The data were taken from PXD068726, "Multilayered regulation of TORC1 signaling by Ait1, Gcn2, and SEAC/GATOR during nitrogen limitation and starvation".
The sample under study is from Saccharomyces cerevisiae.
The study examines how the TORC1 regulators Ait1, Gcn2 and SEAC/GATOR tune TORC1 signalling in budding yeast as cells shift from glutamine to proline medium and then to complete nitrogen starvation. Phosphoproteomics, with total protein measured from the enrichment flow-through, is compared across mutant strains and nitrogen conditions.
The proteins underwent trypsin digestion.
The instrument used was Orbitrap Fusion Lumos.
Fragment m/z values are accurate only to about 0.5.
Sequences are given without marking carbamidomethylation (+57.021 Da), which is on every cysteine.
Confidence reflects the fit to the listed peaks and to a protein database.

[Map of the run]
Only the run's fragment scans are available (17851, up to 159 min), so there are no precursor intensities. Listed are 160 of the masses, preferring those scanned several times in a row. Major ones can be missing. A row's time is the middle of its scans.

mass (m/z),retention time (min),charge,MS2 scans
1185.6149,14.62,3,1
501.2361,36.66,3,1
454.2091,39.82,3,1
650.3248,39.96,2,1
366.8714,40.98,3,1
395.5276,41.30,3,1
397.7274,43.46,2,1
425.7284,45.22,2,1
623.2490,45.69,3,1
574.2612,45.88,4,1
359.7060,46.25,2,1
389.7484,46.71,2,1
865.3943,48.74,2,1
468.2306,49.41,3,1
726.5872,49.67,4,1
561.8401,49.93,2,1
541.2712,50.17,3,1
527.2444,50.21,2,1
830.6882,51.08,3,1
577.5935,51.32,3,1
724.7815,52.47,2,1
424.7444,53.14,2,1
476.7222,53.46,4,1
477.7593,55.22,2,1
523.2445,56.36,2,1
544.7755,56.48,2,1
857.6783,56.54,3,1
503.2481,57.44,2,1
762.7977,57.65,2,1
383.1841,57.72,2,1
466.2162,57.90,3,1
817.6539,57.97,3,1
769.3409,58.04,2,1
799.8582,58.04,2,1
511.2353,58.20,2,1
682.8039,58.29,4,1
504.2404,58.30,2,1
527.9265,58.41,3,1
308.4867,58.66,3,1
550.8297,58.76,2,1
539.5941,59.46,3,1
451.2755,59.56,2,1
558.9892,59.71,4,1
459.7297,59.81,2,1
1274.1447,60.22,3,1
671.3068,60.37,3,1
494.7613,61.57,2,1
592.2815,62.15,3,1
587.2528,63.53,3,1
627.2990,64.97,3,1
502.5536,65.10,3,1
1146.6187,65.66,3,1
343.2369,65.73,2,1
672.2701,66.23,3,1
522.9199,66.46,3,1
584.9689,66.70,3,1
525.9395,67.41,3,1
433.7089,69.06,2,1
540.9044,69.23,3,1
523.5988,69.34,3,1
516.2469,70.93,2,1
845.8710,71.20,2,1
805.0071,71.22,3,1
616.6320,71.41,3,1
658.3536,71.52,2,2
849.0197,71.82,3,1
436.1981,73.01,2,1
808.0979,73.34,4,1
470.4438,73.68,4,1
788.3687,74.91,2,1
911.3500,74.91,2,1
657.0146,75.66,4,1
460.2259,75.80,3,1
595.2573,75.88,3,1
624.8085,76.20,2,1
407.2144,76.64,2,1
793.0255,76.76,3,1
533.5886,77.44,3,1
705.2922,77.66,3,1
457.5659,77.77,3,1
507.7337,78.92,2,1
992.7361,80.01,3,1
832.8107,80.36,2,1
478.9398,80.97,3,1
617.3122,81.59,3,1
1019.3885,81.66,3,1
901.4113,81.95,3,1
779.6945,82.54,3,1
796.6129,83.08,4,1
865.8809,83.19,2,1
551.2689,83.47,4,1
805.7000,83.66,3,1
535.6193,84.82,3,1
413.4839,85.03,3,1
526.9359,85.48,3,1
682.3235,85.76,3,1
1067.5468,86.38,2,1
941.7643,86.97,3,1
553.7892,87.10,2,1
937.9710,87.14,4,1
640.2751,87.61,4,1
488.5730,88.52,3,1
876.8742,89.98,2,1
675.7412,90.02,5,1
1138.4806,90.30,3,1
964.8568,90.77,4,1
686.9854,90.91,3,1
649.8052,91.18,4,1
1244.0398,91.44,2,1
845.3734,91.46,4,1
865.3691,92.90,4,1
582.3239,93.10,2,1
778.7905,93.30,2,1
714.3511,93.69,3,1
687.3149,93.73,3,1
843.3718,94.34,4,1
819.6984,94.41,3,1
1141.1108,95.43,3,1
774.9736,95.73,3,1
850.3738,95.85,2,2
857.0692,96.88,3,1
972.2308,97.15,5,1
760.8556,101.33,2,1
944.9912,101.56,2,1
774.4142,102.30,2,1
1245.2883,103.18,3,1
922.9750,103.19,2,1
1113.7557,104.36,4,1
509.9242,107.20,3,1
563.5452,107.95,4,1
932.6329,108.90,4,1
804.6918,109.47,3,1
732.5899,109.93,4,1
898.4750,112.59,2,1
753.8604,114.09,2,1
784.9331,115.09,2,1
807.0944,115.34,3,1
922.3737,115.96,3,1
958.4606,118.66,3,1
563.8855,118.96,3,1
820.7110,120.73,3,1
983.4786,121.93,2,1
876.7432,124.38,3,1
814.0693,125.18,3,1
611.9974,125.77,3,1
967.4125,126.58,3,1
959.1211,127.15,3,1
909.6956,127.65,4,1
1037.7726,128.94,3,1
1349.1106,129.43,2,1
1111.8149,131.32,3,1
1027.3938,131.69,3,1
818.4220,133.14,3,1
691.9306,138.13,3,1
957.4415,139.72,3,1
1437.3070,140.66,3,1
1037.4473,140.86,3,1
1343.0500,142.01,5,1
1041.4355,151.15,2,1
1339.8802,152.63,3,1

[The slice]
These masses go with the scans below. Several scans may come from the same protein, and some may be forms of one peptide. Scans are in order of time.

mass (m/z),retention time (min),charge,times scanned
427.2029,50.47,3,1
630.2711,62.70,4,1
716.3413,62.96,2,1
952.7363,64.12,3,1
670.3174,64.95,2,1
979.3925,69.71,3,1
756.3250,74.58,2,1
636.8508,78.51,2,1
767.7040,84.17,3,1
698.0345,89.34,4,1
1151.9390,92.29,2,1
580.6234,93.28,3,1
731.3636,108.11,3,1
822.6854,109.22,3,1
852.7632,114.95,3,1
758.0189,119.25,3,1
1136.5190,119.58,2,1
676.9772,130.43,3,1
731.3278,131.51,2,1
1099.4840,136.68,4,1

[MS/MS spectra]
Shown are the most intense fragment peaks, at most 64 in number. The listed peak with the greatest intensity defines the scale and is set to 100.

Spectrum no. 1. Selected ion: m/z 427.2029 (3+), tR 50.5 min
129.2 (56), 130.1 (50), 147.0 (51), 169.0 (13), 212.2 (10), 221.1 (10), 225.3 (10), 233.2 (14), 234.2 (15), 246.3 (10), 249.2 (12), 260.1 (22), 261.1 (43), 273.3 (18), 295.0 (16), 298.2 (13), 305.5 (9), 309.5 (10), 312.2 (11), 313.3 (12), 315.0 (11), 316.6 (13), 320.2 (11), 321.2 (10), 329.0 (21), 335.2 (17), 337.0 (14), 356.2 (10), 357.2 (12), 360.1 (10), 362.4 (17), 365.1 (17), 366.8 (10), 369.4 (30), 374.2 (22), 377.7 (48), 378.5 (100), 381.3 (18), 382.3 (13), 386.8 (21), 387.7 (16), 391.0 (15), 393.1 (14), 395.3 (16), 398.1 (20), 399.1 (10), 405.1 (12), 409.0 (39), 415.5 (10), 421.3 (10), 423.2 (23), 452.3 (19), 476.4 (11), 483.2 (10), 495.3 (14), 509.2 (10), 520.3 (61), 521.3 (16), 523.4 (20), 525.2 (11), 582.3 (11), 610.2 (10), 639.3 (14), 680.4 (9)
Peptide matches:
* VNNS[Phospho]QHPYIK - strong, 85%
Labelled peaks:
520.3,y(4)+
129.2,y(1)-H2O+
147.0,y(1)+
423.2,y(3)+
260.1,y(2)+
521.3,y(4)+ isotope
393.1,y(6)++

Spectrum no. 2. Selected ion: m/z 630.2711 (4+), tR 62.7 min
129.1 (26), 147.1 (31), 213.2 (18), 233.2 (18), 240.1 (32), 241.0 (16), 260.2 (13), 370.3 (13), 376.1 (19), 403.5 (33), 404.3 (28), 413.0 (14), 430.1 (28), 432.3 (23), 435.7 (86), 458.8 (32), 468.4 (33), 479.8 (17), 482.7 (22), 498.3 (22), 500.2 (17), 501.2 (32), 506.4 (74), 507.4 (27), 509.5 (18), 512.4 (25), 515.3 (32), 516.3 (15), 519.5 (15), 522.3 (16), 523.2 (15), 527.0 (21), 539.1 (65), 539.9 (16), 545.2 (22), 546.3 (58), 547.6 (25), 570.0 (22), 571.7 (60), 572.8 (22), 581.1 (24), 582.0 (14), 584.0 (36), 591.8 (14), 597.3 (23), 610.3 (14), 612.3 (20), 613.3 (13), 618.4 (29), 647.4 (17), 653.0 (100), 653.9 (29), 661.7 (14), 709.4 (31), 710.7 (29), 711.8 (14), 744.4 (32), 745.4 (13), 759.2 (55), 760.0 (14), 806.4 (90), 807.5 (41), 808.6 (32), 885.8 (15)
Peptide matches:
* RISSGQDERHS[Phospho]S[Phospho]PDPYGINDK - strong, 90%
Labelled peaks:
806.4,y(7)+
546.3,y(5)+
807.5,y(7)+ isotope
584.0,b(10)++
744.4,b(7)+
515.3,b(9)++
501.2,b(12)+++ or b(5)+
147.1,y(1)+
709.4,y(6)+
618.4,b(11)-H3PO4++
129.1,a(1)+ or y(1)-H2O+
612.3,b(6)-NH3+
376.1,y(3)+

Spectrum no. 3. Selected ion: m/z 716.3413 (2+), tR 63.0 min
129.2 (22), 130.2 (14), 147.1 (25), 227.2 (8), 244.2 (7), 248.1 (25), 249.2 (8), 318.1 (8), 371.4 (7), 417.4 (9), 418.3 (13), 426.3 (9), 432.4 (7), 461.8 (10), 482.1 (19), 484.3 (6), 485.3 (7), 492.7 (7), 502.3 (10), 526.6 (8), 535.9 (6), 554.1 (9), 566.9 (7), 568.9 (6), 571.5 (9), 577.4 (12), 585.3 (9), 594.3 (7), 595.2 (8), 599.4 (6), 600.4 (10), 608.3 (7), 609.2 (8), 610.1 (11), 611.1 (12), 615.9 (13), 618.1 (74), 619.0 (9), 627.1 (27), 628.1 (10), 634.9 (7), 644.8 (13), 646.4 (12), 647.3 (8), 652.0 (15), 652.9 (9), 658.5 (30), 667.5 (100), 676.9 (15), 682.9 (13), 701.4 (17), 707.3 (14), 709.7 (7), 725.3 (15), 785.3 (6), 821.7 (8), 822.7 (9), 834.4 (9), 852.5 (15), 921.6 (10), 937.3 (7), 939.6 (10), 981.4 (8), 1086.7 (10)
Peptide matches:
* SRIS[Phospho]SNPQSFTK - strong, 85%
* SRISS[Phospho]NPQSFTK - very weak, 10%
Labelled peaks under the best match:
667.5,precursor-H3PO4++
147.1,y(1)+
248.1,y(2)+
129.2,y(1)-H2O+
482.1,y(4)+
852.5,b(8)-H3PO4+
725.3,b(6)+
611.1,b(5)+
426.3,b(4)-H3PO4+
227.2,b(2)-NH3+
244.2,b(2)+

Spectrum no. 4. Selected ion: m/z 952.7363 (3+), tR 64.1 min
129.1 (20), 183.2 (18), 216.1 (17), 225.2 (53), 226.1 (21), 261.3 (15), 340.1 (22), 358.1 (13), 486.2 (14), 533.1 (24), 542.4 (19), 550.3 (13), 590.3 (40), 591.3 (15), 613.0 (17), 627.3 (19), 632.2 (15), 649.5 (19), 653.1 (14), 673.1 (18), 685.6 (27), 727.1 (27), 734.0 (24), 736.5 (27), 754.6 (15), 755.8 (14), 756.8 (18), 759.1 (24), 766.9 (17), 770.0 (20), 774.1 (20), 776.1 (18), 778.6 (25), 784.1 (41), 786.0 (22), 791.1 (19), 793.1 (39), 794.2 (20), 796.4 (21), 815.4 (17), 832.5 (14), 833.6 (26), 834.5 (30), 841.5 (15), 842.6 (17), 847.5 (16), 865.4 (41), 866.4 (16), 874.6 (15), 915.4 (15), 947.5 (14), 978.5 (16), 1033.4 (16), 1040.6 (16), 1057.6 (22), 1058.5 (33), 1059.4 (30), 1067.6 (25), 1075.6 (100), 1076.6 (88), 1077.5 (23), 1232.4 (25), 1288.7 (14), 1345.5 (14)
Peptide matches:
* HSDS[Phospho]YSDNETNHTNVPISSTGGTNNK - weak, 60%
* HSDSYS[Phospho]DNETNHTNVPISSTGGTNNK - very weak, 30%
* HSDSYSDNET[Phospho]NHTNVPISSTGGTNNK - very weak, 5%
Labelled peaks under the best match:
1075.6,y(11)+
225.2,b(2)+
865.4,y(9)+
784.1,y(22)+++
590.3,y(6)+
793.1,b(14)-H3PO4++
1058.5,y(11)-NH3+
685.6,b(12)-H3PO4++
1232.4,b(11)-H3PO4+ or b(23)-H2O++
533.1,y(5)+
340.1,b(3)+
1057.6,y(11)-H2O+
129.1,y(1)-H2O+
842.6,b(15)-H3PO4++
978.5,y(10)+
866.4,y(9)+ isotope
261.3,y(2)+
591.3,y(6)+ isotope
947.5,b(17)-H3PO4++
1288.7,y(13)+
358.1,y(3)-NH3+

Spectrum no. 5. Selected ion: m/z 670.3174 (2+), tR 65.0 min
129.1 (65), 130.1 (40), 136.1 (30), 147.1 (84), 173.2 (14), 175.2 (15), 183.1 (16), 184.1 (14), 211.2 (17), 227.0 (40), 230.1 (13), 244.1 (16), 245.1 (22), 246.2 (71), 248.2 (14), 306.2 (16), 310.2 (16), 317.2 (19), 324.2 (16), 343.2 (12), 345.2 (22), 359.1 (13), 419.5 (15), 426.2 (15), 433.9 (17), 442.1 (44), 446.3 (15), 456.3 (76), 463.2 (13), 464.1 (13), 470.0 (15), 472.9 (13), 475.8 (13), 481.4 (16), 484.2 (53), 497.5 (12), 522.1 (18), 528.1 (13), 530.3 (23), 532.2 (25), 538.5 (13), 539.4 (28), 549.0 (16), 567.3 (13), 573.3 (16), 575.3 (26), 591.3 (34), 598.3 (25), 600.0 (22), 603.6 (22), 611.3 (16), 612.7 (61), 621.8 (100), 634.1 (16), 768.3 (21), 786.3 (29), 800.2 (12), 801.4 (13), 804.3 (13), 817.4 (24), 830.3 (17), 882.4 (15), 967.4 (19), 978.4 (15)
Peptide matches:
* [Acetyl]-SDENKS[Phospho]TPIVK - weak, 50%
* [Acetyl]-SDENKST[Phospho]PIVK - very weak, 35%
* [Acetyl]-S[Phospho]DENKSTPIVK - very weak, 15%
Labelled peaks under the best match:
621.8,precursor-H3PO4++
147.1,y(1)+
456.3,y(4)+
246.2,y(2)+
129.1,y(1)-H2O+
484.2,y(8)++
442.1,b(8)-H3PO4++
227.0,b(2)-H2O+
786.3,b(7)-H3PO4+
539.4,y(5)-H2O+ or y(9)-H2O++
598.3,b(5)-H2O+
245.1,b(2)+
359.1,y(3)+
343.2,b(6)-H3PO4++

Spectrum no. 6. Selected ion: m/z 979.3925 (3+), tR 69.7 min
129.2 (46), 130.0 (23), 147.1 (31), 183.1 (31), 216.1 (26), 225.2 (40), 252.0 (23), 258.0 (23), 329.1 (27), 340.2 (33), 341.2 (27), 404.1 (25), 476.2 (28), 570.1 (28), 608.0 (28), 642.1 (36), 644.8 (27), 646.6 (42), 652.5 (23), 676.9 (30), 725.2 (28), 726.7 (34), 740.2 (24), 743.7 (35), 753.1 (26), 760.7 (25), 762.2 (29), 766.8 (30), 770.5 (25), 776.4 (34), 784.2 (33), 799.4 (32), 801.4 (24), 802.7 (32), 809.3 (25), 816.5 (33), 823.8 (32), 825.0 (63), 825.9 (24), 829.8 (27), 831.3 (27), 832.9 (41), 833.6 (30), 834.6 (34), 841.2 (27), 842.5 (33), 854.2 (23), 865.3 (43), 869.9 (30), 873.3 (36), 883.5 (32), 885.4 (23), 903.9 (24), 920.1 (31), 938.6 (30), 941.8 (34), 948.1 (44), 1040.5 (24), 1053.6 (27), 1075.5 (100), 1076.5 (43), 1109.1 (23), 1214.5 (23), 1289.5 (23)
Peptide matches:
* HSDS[Phospho]YS[Phospho]DNETNHTNVPISSTGGTNNK - very weak, 35%
* HSDS[Phospho]Y[Phospho]SDNETNHTNVPISSTGGTNNK - very weak, 15%
* HSDSY[Phospho]S[Phospho]DNETNHTNVPISSTGGTNNK - very weak, 15%
* HSDS[Phospho]YSDNET[Phospho]NHTNVPISSTGGTNNK - very weak, 5%
Labelled peaks under the best match:
1075.5,y(11)+
825.0,b(13)++
129.2,y(1)-H2O+
1076.5,y(11)+ isotope
865.3,y(9)+
832.9,b(14)-H3PO4++
225.2,b(2)+
340.2,b(3)+
147.1,y(1)+
476.2,y(4)+
725.2,b(12)-H3PO4++
644.8,y(13)++
809.3,a(6)+
854.2,b(7)-H3PO4+
1289.5,b(24)-H3PO4++

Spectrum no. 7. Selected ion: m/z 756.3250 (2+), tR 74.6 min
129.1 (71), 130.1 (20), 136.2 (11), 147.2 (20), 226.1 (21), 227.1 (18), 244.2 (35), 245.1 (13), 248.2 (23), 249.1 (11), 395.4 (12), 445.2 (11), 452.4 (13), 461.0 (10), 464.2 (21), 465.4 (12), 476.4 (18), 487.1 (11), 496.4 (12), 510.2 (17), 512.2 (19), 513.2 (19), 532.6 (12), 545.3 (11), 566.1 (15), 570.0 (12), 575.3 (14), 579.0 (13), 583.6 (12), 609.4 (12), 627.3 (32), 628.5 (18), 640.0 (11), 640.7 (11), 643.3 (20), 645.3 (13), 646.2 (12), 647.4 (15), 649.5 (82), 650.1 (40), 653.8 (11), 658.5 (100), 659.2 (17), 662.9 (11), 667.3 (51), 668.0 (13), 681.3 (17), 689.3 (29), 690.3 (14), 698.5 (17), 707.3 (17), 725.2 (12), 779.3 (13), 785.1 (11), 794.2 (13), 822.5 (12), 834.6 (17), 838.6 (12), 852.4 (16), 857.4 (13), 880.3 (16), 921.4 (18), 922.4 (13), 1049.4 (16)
Relative to scan 3, the neutral mass is about 79.97 Da heavier. The peaks in common include that scan's b(2)+, b(6)+, y(1)+ and y(2)+.
Peptide matches:
* SRIS[Phospho]SNPQS[Phospho]FTK - weak, 60%
* SRISS[Phospho]NPQS[Phospho]FTK - weak, 40%
Labelled peaks under the best match:
129.1,y(1)-H2O+
244.2,b(2)+
627.3,b(6)-H3PO4+
689.3,y(6)-H3PO4+
248.2,y(2)+
464.2,y(4)-H3PO4+
226.1,b(2)-H2O+
147.2,y(1)+
513.2,b(5)-H3PO4+
852.4,b(8)-H3PO4+
725.2,b(6)+
395.4,y(3)+
822.5,b(7)+
545.3,y(4)-NH3+

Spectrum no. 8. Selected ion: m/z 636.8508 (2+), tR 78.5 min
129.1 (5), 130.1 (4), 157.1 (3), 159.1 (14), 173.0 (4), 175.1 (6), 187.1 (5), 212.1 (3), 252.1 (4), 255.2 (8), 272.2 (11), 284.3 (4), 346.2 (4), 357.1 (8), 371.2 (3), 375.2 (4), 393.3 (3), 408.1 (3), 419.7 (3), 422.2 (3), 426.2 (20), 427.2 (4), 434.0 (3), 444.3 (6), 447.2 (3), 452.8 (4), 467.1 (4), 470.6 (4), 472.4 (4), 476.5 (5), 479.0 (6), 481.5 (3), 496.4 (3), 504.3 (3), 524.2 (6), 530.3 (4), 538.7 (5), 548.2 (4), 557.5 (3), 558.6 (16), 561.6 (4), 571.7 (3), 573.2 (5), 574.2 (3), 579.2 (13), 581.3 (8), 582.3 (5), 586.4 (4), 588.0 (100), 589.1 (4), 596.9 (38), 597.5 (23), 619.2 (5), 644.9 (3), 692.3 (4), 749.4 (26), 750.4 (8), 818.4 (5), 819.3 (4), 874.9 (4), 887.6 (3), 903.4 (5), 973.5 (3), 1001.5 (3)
Peptide matches:
* SLRS[Phospho]PAPIVPR - very strong, 98%
Labelled peaks:
588.0,precursor-H3PO4++
749.4,y(7)+
426.2,b(4)-H3PO4+
272.2,y(2)+
357.1,b(3)+
581.3,y(5)+
750.4,y(7)+ isotope
255.2,y(2)-NH3+
524.2,b(4)+
175.1,y(1)+
903.4,b(9)-H3PO4+
818.4,y(8)-H3PO4+
375.2,y(7)++
173.0,a(2)+
692.3,b(6)+
427.2,b(4)-H3PO4+ isotope
371.2,y(3)+
1001.5,b(9)+
973.5,a(9)+
157.1,y(1)-H2O+

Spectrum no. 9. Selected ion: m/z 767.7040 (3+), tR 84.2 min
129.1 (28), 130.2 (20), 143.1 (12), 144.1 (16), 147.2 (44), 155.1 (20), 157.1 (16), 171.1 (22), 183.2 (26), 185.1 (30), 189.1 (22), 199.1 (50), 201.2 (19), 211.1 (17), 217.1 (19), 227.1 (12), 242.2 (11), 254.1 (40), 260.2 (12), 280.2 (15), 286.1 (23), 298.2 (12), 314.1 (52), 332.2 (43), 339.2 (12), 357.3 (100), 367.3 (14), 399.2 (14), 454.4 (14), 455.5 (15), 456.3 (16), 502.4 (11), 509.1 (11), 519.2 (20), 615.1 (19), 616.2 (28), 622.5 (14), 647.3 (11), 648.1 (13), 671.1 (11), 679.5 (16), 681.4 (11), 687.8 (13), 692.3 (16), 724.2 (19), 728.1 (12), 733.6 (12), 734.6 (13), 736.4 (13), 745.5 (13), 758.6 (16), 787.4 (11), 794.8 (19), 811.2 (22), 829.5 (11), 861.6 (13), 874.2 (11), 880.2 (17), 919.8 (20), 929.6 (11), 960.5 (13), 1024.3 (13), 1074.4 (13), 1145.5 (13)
Peptide matches:
* SPS[Phospho]IDTSSSESNSLHHVVPIK - weak, 50%
* S[Phospho]PSIDTSSSESNSLHHVVPIK - very weak, 15%
* SPSIDTSSSESNS[Phospho]LHHVVPIK - very weak, 5%
* SPSIDTSS[Phospho]SESNSLHHVVPIK - very weak, 5%
Labelled peaks under the best match:
357.3,y(3)+
147.2,y(1)+
254.1,b(3)-H3PO4+
185.1,b(2)+
129.1,y(1)-H2O+
616.2,y(11)++ or b(17)+++
811.2,y(15)++
724.2,y(13)++
157.1,a(2)+
456.3,y(4)+
367.3,b(4)-H3PO4+
687.8,b(14)-H3PO4++
861.6,y(16)++
339.2,y(3)-H2O+
260.2,y(2)+
829.5,y(7)+
874.2,b(16)++ or b(17)-H3PO4++
681.4,b(6)+ or b(19)+++

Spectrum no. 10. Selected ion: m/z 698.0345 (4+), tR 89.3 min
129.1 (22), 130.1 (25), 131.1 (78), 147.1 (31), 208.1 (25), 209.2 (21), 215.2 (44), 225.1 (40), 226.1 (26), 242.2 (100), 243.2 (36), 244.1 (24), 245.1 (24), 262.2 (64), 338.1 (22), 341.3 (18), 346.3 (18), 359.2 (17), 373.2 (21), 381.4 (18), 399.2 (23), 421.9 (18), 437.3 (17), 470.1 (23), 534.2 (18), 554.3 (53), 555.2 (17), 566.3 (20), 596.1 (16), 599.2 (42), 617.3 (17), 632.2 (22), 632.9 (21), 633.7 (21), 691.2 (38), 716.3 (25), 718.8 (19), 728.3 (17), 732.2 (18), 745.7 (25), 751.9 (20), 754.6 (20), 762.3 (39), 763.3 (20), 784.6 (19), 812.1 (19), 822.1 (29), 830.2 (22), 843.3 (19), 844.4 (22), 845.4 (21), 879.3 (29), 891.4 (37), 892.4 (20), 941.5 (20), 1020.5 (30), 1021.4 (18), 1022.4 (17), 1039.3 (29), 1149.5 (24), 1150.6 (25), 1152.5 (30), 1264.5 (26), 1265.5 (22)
Peptide matches:
* LQVVS[Phospho]HET[Phospho]DINEDEEEAHYEDK - very strong, 99%
Labelled peaks:
242.2,b(2)+
262.2,y(2)+
554.3,y(4)+
225.1,b(2)-NH3+
762.3,y(6)+
691.2,y(5)+
891.4,y(7)+
147.1,y(1)+
1020.5,y(8)+
716.3,a(6)+
130.1,y(1)-NH3+
1149.5,y(9)+
129.1,y(1)-H2O+
632.9,y(10)++ or b(10)-H2O++
373.2,y(3)-H2O+ or b(6)++
892.4,y(7)+ isotope
812.1,b(13)-H2O++
1021.4,y(8)+ isotope
341.3,b(3)+
346.3,y(5)++
728.3,y(17)+++
555.2,y(4)+ isotope
437.3,b(7)++

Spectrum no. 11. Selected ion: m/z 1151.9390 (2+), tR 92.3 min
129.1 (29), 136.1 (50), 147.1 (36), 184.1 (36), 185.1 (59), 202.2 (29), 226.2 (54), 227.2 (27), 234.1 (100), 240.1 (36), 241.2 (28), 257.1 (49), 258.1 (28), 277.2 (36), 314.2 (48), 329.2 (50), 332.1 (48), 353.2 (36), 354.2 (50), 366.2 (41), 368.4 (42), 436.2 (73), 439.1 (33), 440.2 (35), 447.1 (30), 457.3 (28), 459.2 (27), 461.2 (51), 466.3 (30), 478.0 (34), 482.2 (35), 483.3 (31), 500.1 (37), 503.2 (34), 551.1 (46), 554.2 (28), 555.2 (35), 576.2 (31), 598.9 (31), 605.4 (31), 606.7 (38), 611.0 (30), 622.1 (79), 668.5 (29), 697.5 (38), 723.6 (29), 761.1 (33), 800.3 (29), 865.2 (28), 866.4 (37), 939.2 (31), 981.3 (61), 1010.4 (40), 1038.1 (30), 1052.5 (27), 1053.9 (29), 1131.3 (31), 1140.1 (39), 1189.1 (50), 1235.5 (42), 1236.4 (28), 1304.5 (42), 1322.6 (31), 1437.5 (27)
Peptide matches:
* GSPSFEYDS[Phospho]NSADEDSVSDSK - weak, 40%
* GSPSFEYDSNS[Phospho]ADEDSVSDSK - very weak, 25%
* GSPSFEY[Phospho]DSNSADEDSVSDSK - very weak, 15%
* GS[Phospho]PSFEYDSNSADEDSVSDSK - very weak, 5%
Labelled peaks under the best match:
234.1,y(2)+
622.1,y(6)+
436.2,y(4)+
981.3,y(9)+
136.1,imm. Y
329.2,b(4)+
866.4,y(8)+
147.1,y(1)+
605.4,b(6)+
129.1,y(1)-H2O+
865.2,b(8)-H2O+
1052.5,y(10)+
1437.5,y(14)-H3PO4+ or b(13)+

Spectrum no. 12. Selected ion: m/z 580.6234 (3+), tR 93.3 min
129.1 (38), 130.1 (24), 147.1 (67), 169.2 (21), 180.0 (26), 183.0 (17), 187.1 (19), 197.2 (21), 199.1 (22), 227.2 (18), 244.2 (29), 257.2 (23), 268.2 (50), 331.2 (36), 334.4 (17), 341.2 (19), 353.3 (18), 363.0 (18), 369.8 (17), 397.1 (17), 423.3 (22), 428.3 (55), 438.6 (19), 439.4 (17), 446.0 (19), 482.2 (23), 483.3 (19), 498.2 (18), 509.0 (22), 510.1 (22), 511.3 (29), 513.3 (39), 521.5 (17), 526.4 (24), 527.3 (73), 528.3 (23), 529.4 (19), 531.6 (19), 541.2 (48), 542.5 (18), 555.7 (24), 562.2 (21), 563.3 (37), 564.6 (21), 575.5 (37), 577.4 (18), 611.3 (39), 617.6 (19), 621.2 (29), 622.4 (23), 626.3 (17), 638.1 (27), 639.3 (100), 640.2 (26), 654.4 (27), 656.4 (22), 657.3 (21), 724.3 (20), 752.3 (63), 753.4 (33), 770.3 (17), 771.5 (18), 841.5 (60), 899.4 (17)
Peptide matches:
* RDS[Phospho]SIIM[Oxidation]ANEPVAIK - moderate, 70%
* RDSS[Phospho]IIM[Oxidation]ANEPVAIK - very weak, 30%
Labelled peaks under the best match:
639.3,b(5)+
527.3,y(5)+
147.1,y(1)+
752.3,b(6)+
841.5,y(8)+
428.3,b(4)-H3PO4+
541.2,b(5)-H3PO4+
129.1,a(1)+ or y(1)-H2O+
331.2,y(3)+
753.4,b(6)+ isotope
621.2,b(5)-H2O+
244.2,a(2)+
654.4,b(6)-H3PO4+
640.2,b(5)+ isotope
528.3,y(5)+ isotope
656.4,y(6)+
724.3,a(6)+
341.2,b(3)-H3PO4+
498.2,a(4)+
899.4,b(7)+

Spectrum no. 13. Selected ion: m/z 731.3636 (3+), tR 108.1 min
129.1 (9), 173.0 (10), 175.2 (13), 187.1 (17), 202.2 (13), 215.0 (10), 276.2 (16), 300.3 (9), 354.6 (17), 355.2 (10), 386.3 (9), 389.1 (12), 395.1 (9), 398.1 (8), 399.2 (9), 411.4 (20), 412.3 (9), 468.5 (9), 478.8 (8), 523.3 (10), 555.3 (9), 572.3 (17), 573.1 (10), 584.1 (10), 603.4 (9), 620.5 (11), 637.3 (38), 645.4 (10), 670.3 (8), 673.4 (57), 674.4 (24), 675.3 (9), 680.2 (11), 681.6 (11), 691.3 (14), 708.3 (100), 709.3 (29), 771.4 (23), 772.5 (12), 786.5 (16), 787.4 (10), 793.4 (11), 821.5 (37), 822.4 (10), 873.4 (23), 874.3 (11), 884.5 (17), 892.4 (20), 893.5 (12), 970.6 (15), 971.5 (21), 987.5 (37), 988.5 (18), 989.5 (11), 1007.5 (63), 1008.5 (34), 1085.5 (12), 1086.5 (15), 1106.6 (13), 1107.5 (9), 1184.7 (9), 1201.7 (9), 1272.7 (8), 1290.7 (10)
Peptide matches:
* HGSLQGGAIADVNSITNS[Phospho]LTR selected as M+1 - very strong, 98%
Labelled peaks:
708.3,b(8)+
1007.5,b(11)+
673.4,y(6)-H3PO4+
637.3,b(7)+
987.5,y(9)-H3PO4+
821.5,b(9)+
1008.5,b(11)+ isotope
709.3,b(8)+ isotope
674.4,y(6)-H3PO4+ isotope
771.4,y(6)+
873.4,y(8)-H3PO4+
971.5,y(8)+
892.4,b(10)+
411.4,b(9)++
988.5,y(9)-H3PO4+ isotope
354.6,b(8)++
572.3,y(5)-H3PO4+
884.5,y(7)+
276.2,y(2)+
786.5,y(7)-H3PO4+
691.3,b(8)-NH3+
175.2,y(1)+
1106.6,b(12)+
389.1,y(3)+
893.5,b(10)+ isotope
772.5,y(6)+ isotope
1085.5,y(9)+
793.4,a(9)+
874.3,y(8)-H3PO4+ isotope
787.4,y(7)-H3PO4+ isotope
822.4,b(9)+ isotope
523.3,b(5)+
645.4,b(14)-H2O++
1107.5,b(12)+ isotope
395.1,b(4)+
386.3,y(6)++
1272.7,y(12)-H3PO4+
670.3,y(5)+

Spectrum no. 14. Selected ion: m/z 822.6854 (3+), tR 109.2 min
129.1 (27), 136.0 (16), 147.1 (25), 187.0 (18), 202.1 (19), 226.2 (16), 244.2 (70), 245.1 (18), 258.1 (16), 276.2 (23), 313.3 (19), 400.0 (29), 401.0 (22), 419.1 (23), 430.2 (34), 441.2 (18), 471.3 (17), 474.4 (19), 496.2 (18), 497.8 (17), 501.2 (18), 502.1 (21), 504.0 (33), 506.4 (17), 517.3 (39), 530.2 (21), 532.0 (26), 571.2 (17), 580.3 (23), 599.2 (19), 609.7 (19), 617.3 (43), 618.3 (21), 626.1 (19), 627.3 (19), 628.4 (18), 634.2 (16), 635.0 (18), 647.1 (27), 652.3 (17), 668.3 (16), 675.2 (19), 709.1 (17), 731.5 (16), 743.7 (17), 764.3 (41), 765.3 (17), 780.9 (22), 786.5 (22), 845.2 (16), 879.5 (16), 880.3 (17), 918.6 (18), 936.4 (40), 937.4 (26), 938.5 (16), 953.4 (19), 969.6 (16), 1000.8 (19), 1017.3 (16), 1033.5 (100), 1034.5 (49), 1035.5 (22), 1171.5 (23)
Peptide matches:
* S[Phospho]SFSGASSNEPTNSPGDFLNQSR - very weak, 30%
* SS[Phospho]FSGASSNEPTNSPGDFLNQSR - very weak, 20%
* SSFS[Phospho]GASSNEPTNSPGDFLNQSR - very weak, 15%
* SSFSGASSNEPTNS[Phospho]PGDFLNQSR - very weak, 10%
Labelled peaks under the best match:
1033.5,y(9)+
244.2,y(2)-H2O+
1034.5,y(9)+ isotope
617.3,y(5)+
764.3,y(6)+
936.4,y(8)+
517.3,b(11)-H3PO4++ or y(9)++
504.0,y(4)+
937.4,y(8)+ isotope
618.3,y(5)+ isotope
599.2,b(6)-H2O+ or y(5)-H2O+
765.3,y(6)+ isotope
668.3,y(12)++ or b(14)-H3PO4++
879.5,y(7)+
1017.3,b(10)-NH3+

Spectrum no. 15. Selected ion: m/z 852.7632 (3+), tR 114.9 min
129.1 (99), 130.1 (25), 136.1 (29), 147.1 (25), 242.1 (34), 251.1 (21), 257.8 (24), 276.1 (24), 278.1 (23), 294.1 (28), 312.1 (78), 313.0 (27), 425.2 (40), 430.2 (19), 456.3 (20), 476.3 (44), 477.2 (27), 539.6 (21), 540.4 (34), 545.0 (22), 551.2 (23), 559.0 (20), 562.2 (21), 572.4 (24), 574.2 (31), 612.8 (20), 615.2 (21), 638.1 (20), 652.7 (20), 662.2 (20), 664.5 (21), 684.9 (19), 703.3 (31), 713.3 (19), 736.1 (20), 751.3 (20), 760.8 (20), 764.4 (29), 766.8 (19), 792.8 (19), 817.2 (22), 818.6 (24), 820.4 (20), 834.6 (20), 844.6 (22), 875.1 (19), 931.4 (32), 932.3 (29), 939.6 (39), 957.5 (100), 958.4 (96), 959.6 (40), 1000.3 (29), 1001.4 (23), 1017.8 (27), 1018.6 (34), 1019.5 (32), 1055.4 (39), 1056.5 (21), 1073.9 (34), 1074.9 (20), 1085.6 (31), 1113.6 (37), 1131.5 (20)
Peptide matches:
* SSHIDYLDSIQLKPTTLS[Phospho]PTMK selected as M+1 - weak, 50%
* SSHIDYLDSIQLKPTT[Phospho]LSPTMK selected as M+1 - weak, 40%
* SSHIDYLDSIQLKPT[Phospho]TLSPTMK selected as M+1 - very weak, 5%
Labelled peaks under the best match:
957.5,y(9)-H3PO4+ or b(17)++
129.1,y(1)-H2O+
312.1,b(3)+
476.3,y(4)+
959.6,y(17)-H3PO4++
425.2,b(4)+
1055.4,y(9)+
1018.6,b(9)+
1073.9,y(19)-H3PO4++
540.4,b(5)+
931.4,b(8)+
1085.6,y(10)-H3PO4+
703.3,b(6)+
136.1,imm. Y
294.1,b(3)-H2O+
147.1,y(1)+
278.1,y(2)+
1056.5,y(9)+ isotope
1131.5,b(10)+
751.3,b(13)++
713.3,y(12)++

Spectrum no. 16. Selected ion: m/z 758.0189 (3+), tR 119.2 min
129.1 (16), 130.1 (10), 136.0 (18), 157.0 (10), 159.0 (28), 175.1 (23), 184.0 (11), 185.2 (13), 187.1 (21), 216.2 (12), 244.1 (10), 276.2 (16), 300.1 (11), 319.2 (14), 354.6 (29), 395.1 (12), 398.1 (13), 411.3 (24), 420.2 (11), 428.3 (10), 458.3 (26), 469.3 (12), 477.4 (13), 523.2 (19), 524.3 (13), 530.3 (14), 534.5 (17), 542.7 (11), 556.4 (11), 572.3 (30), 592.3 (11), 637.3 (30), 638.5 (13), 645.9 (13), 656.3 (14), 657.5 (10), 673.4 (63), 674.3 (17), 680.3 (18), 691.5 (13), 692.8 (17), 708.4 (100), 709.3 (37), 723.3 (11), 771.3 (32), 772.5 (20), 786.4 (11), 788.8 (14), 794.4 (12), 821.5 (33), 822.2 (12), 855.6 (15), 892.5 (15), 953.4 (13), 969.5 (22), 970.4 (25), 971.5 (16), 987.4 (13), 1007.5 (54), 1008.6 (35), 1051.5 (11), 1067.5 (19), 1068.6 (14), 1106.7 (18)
Peptide matches:
* HGSLQGGAIADVNS[Phospho]ITNS[Phospho]LTR selected as M+1 - strong, 90%
* HGSLQGGAIADVNS[Phospho]ITNSLT[Phospho]R selected as M+1 - very weak, 10%
Labelled peaks under the best match:
708.4,b(8)+
673.4,y(6)-H3PO4+
1007.5,b(11)+
709.3,b(8)+ isotope
1008.6,b(11)+ isotope
821.5,b(9)+
771.3,y(6)+
572.3,y(5)-H3PO4+
637.3,b(7)+
458.3,y(4)-H3PO4+
411.3,b(9)++
175.1,y(1)+
772.5,y(6)+ isotope
1067.5,y(9)-H3PO4+ or y(20)++
523.2,b(5)+
1106.7,b(12)+
680.3,a(8)+
674.3,y(6)-H3PO4+ isotope
276.2,y(2)+
892.5,b(10)+
319.2,b(7)++
477.4,y(8)-H3PO4++
953.4,y(8)-H3PO4+
638.5,b(7)+ isotope
1051.5,y(8)+
786.4,y(7)-H3PO4+

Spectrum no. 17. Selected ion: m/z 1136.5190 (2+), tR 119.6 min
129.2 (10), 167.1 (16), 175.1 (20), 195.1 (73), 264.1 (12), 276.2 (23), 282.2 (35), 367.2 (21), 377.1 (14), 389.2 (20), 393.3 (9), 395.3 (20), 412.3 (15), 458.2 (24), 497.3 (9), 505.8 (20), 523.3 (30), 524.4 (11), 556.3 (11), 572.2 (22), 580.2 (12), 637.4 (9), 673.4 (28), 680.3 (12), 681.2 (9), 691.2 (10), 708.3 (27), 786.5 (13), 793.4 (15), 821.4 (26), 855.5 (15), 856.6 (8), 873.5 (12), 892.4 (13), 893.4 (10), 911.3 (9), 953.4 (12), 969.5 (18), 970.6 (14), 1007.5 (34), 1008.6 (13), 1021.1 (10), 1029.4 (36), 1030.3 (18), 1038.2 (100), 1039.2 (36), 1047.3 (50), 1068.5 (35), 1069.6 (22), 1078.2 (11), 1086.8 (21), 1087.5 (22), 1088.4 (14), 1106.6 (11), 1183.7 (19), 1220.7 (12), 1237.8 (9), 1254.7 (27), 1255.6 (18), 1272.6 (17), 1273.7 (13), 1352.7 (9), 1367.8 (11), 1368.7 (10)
Peptide matches:
* HGSLQGGAIADVNS[Phospho]ITNS[Phospho]LTR selected as M+1 - strong, 90%
Labelled peaks:
195.1,b(2)+
282.2,b(3)+
1007.5,b(11)+
523.3,b(5)+
673.4,y(6)-H3PO4+
708.3,b(8)+
821.4,b(9)+
458.2,y(4)-H3PO4+
276.2,y(2)+
367.2,a(4)+
175.1,y(1)+
389.2,y(3)+
395.3,b(4)+
167.1,a(2)+
793.4,a(9)+
377.1,b(4)-H2O+
1008.6,b(11)+ isotope
892.4,b(10)+
786.5,y(7)-H3PO4+
680.3,a(8)+
580.2,b(6)+
264.1,b(3)-H2O+
1220.7,b(13)+
953.4,y(8)-H3PO4+
524.4,b(5)+ isotope
1106.6,b(12)+
556.3,y(4)+
1352.7,y(12)-H3PO4+
637.4,b(7)+

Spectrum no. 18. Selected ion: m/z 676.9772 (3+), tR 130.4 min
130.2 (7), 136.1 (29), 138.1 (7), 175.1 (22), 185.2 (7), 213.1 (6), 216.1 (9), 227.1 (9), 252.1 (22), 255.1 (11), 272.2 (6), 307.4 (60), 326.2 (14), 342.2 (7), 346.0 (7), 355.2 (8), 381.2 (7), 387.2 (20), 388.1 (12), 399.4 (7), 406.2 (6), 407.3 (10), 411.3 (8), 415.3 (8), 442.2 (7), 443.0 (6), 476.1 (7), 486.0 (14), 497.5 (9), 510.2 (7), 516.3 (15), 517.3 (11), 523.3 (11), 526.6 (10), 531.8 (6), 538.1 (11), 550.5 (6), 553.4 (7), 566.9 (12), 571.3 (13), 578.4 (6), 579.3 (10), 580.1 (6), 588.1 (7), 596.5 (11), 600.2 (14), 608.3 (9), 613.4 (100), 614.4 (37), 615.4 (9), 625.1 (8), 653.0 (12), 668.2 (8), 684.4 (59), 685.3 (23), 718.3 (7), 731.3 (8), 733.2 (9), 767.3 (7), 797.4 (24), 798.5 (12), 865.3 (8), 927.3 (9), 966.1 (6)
Peptide matches:
* DRPEDALLT[Phospho]EELEFDR selected as M+1 - very strong, 99%
Labelled peaks:
613.4,b(5)+
307.4,b(5)++
684.4,b(6)+
614.4,b(5)+ isotope
797.4,b(7)+
685.3,b(6)+ isotope
175.1,y(1)+
798.5,b(7)+ isotope
255.1,b(2)-NH3+
927.3,b(15)++
497.5,b(9)-H3PO4++
185.2,b(3)++
399.4,b(7)++

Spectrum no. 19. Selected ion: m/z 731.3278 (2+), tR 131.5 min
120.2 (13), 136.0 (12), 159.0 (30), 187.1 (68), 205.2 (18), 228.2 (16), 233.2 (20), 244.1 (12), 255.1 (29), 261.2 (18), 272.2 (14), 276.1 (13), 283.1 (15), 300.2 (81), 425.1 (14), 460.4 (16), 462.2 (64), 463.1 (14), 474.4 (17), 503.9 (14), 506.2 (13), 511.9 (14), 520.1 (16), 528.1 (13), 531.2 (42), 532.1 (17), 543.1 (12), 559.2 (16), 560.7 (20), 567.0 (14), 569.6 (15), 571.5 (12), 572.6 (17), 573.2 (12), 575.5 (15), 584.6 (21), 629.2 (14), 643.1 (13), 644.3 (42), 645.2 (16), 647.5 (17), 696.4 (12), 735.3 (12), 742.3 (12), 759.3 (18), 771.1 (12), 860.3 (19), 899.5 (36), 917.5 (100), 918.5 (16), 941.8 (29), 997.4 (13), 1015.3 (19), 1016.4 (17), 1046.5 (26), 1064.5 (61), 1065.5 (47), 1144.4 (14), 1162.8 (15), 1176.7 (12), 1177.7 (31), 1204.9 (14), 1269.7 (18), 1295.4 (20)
Peptide matches:
* DALFGTDIS[Phospho]PSMK - very strong, 98%
Labelled peaks:
917.5,y(9)-H3PO4+
300.2,b(3)+
187.1,b(2)+
462.2,y(4)+
1064.5,y(10)-H3PO4+
1065.5,y(10)-H3PO4+ isotope
531.2,y(5)-H3PO4+
644.3,y(6)-H3PO4+
1177.7,y(11)-H3PO4+
159.0,a(2)+
860.3,y(8)-H3PO4+
1015.3,y(9)+
759.3,y(7)-H3PO4+
261.2,y(2)-NH3+
532.1,y(5)-H3PO4+ isotope
918.5,y(9)-H3PO4+ isotope
645.2,y(6)-H3PO4+ isotope
1144.4,y(10)-H2O+
272.2,a(3)+
629.2,y(5)+
463.1,y(4)+ isotope
120.2,imm. F
997.4,y(9)-H2O+
742.3,y(6)+

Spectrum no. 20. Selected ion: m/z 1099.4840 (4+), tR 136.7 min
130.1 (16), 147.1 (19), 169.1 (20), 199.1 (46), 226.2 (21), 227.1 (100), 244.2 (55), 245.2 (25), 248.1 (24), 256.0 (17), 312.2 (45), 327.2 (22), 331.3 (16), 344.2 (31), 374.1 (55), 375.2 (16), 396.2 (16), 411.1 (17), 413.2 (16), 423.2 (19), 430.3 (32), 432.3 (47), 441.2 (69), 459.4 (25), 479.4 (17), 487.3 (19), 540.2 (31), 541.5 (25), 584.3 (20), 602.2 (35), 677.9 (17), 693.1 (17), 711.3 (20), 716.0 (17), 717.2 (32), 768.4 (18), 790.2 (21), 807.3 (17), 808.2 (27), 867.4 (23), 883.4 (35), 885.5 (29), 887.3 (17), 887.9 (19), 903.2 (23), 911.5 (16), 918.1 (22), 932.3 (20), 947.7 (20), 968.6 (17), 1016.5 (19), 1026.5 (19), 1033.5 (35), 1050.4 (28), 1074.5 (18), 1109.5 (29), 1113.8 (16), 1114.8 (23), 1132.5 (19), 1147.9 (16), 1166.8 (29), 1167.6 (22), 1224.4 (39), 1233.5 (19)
Peptide matches:
* DQTTSYEPVDEVPEFIDDADS[Phospho]VNEEEQTVDKNEDAITK - very weak, 35%
* DQTTS[Phospho]YEPVDEVPEFIDDADSVNEEEQTVDKNEDAITK - very weak, 25%
* DQT[Phospho]TSYEPVDEVPEFIDDADSVNEEEQTVDKNEDAITK - very weak, 15%
* DQTT[Phospho]SYEPVDEVPEFIDDADSVNEEEQTVDKNEDAITK - very weak, 10%
Labelled peaks under the best match:
227.1,b(2)-NH3+
244.2,b(2)+
432.3,y(4)+
1224.4,y(22)-H3PO4++
1033.5,y(9)+
1166.8,y(21)-H3PO4++
248.1,y(2)+
327.2,b(3)-H2O+
790.2,y(7)+
1233.5,y(11)+
147.1,y(1)+
1016.5,y(9)-NH3+ or y(18)-H3PO4++
1132.5,y(10)+
807.3,b(7)-H2O+
130.1,y(1)-NH3+

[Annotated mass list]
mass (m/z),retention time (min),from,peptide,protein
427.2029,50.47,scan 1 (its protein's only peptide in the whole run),VNNS[Phospho]QHPYIK,SPE4 (rests on one peptide)
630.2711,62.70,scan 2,RISSGQDERHS[Phospho]S[Phospho]PDPYGINDK,MPP10
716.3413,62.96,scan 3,SRIS[Phospho]SNPQSFTK (site uncertain),YCK3
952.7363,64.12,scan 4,HSDS[Phospho]YSDNETNHTNVPISSTGGTNNK (site uncertain),TY1B-GR3 (or a close relative)
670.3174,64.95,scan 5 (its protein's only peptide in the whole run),[Acetyl]-SDENKS[Phospho]TPIVK (site uncertain),DYN2 (rests on one peptide)
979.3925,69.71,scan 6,HSDS[Phospho]YS[Phospho]DNETNHTNVPISSTGGTNNK (only a guess),"TY1B-GR3 (or a close relative), if the peptide is right"
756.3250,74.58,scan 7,SRIS[Phospho]SNPQS[Phospho]FTK (site uncertain),YCK3
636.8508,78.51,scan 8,SLRS[Phospho]PAPIVPR,BBP1
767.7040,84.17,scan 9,SPS[Phospho]IDTSSSESNSLHHVVPIK (site uncertain),TY1B-GR3 (or a close relative)
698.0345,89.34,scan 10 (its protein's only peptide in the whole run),LQVVS[Phospho]HET[Phospho]DINEDEEEAHYEDK,LYP1 (rests on one peptide)
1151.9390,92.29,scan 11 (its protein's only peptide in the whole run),GSPSFEYDS[Phospho]NSADEDSVSDSK (site uncertain),TFC3 (rests on one peptide)
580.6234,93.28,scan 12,RDS[Phospho]SIIM[Oxidation]ANEPVAIK (site uncertain),YCK3
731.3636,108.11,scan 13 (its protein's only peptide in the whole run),HGSLQGGAIADVNSITNS[Phospho]LTR selected as M+1,LYP1 (rests on one peptide)
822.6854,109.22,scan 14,S[Phospho]SFSGASSNEPTNSPGDFLNQSR (only a guess),"IDS2, if the peptide is right"
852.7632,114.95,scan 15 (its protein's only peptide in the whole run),SSHIDYLDSIQLKPTTLS[Phospho]PTMK selected as M+1 (site uncertain),BSP1 (rests on one peptide)
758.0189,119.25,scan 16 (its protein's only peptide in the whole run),HGSLQGGAIADVNS[Phospho]ITNS[Phospho]LTR selected as M+1 (site uncertain),LYP1 (rests on one peptide)
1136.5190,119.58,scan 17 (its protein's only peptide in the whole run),HGSLQGGAIADVNS[Phospho]ITNS[Phospho]LTR selected as M+1,LYP1 (rests on one peptide)
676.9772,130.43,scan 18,DRPEDALLT[Phospho]EELEFDR selected as M+1,MPP10
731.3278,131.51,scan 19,DALFGTDIS[Phospho]PSMK,BBP1
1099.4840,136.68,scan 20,DQTTSYEPVDEVPEFIDDADS[Phospho]VNEEEQTVDKNEDAITK (site uncertain),VTA1

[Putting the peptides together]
- Scans 2 and 18: 2 peptides of U3 small nucleolar RNA-associated protein MPP10 (MPP10, P47083). These scans cover residues 166-186 and 334-349 of its 593 residues.
- Scans 3, 7 and 12: 2 peptides of Casein kinase I homolog 3 (YCK3, P39962). These scans cover residues 46-60 and 400-411 of its 524 residues.
- Scans 4 and 9: 2 peptides of Transposon Ty1-GR3 Gag-Pol polyprotein (TY1B-GR3, Q12316). These scans cover residues 1050-1075 and 1093-1113 of its 1755 residues. Each could also come from a close relative. Scan 6 may belong here too.
- Scans 8 and 19: 2 peptides of Spindle pole component BBP1 (BBP1, Q12365). These scans cover residues 21-33 and 112-122 of its 385 residues.
- Scans 10, 13, 16 and 17: 2 peptides of Lysine-specific permease (LYP1, P32487). These scans cover residues 62-104 of its 611 residues.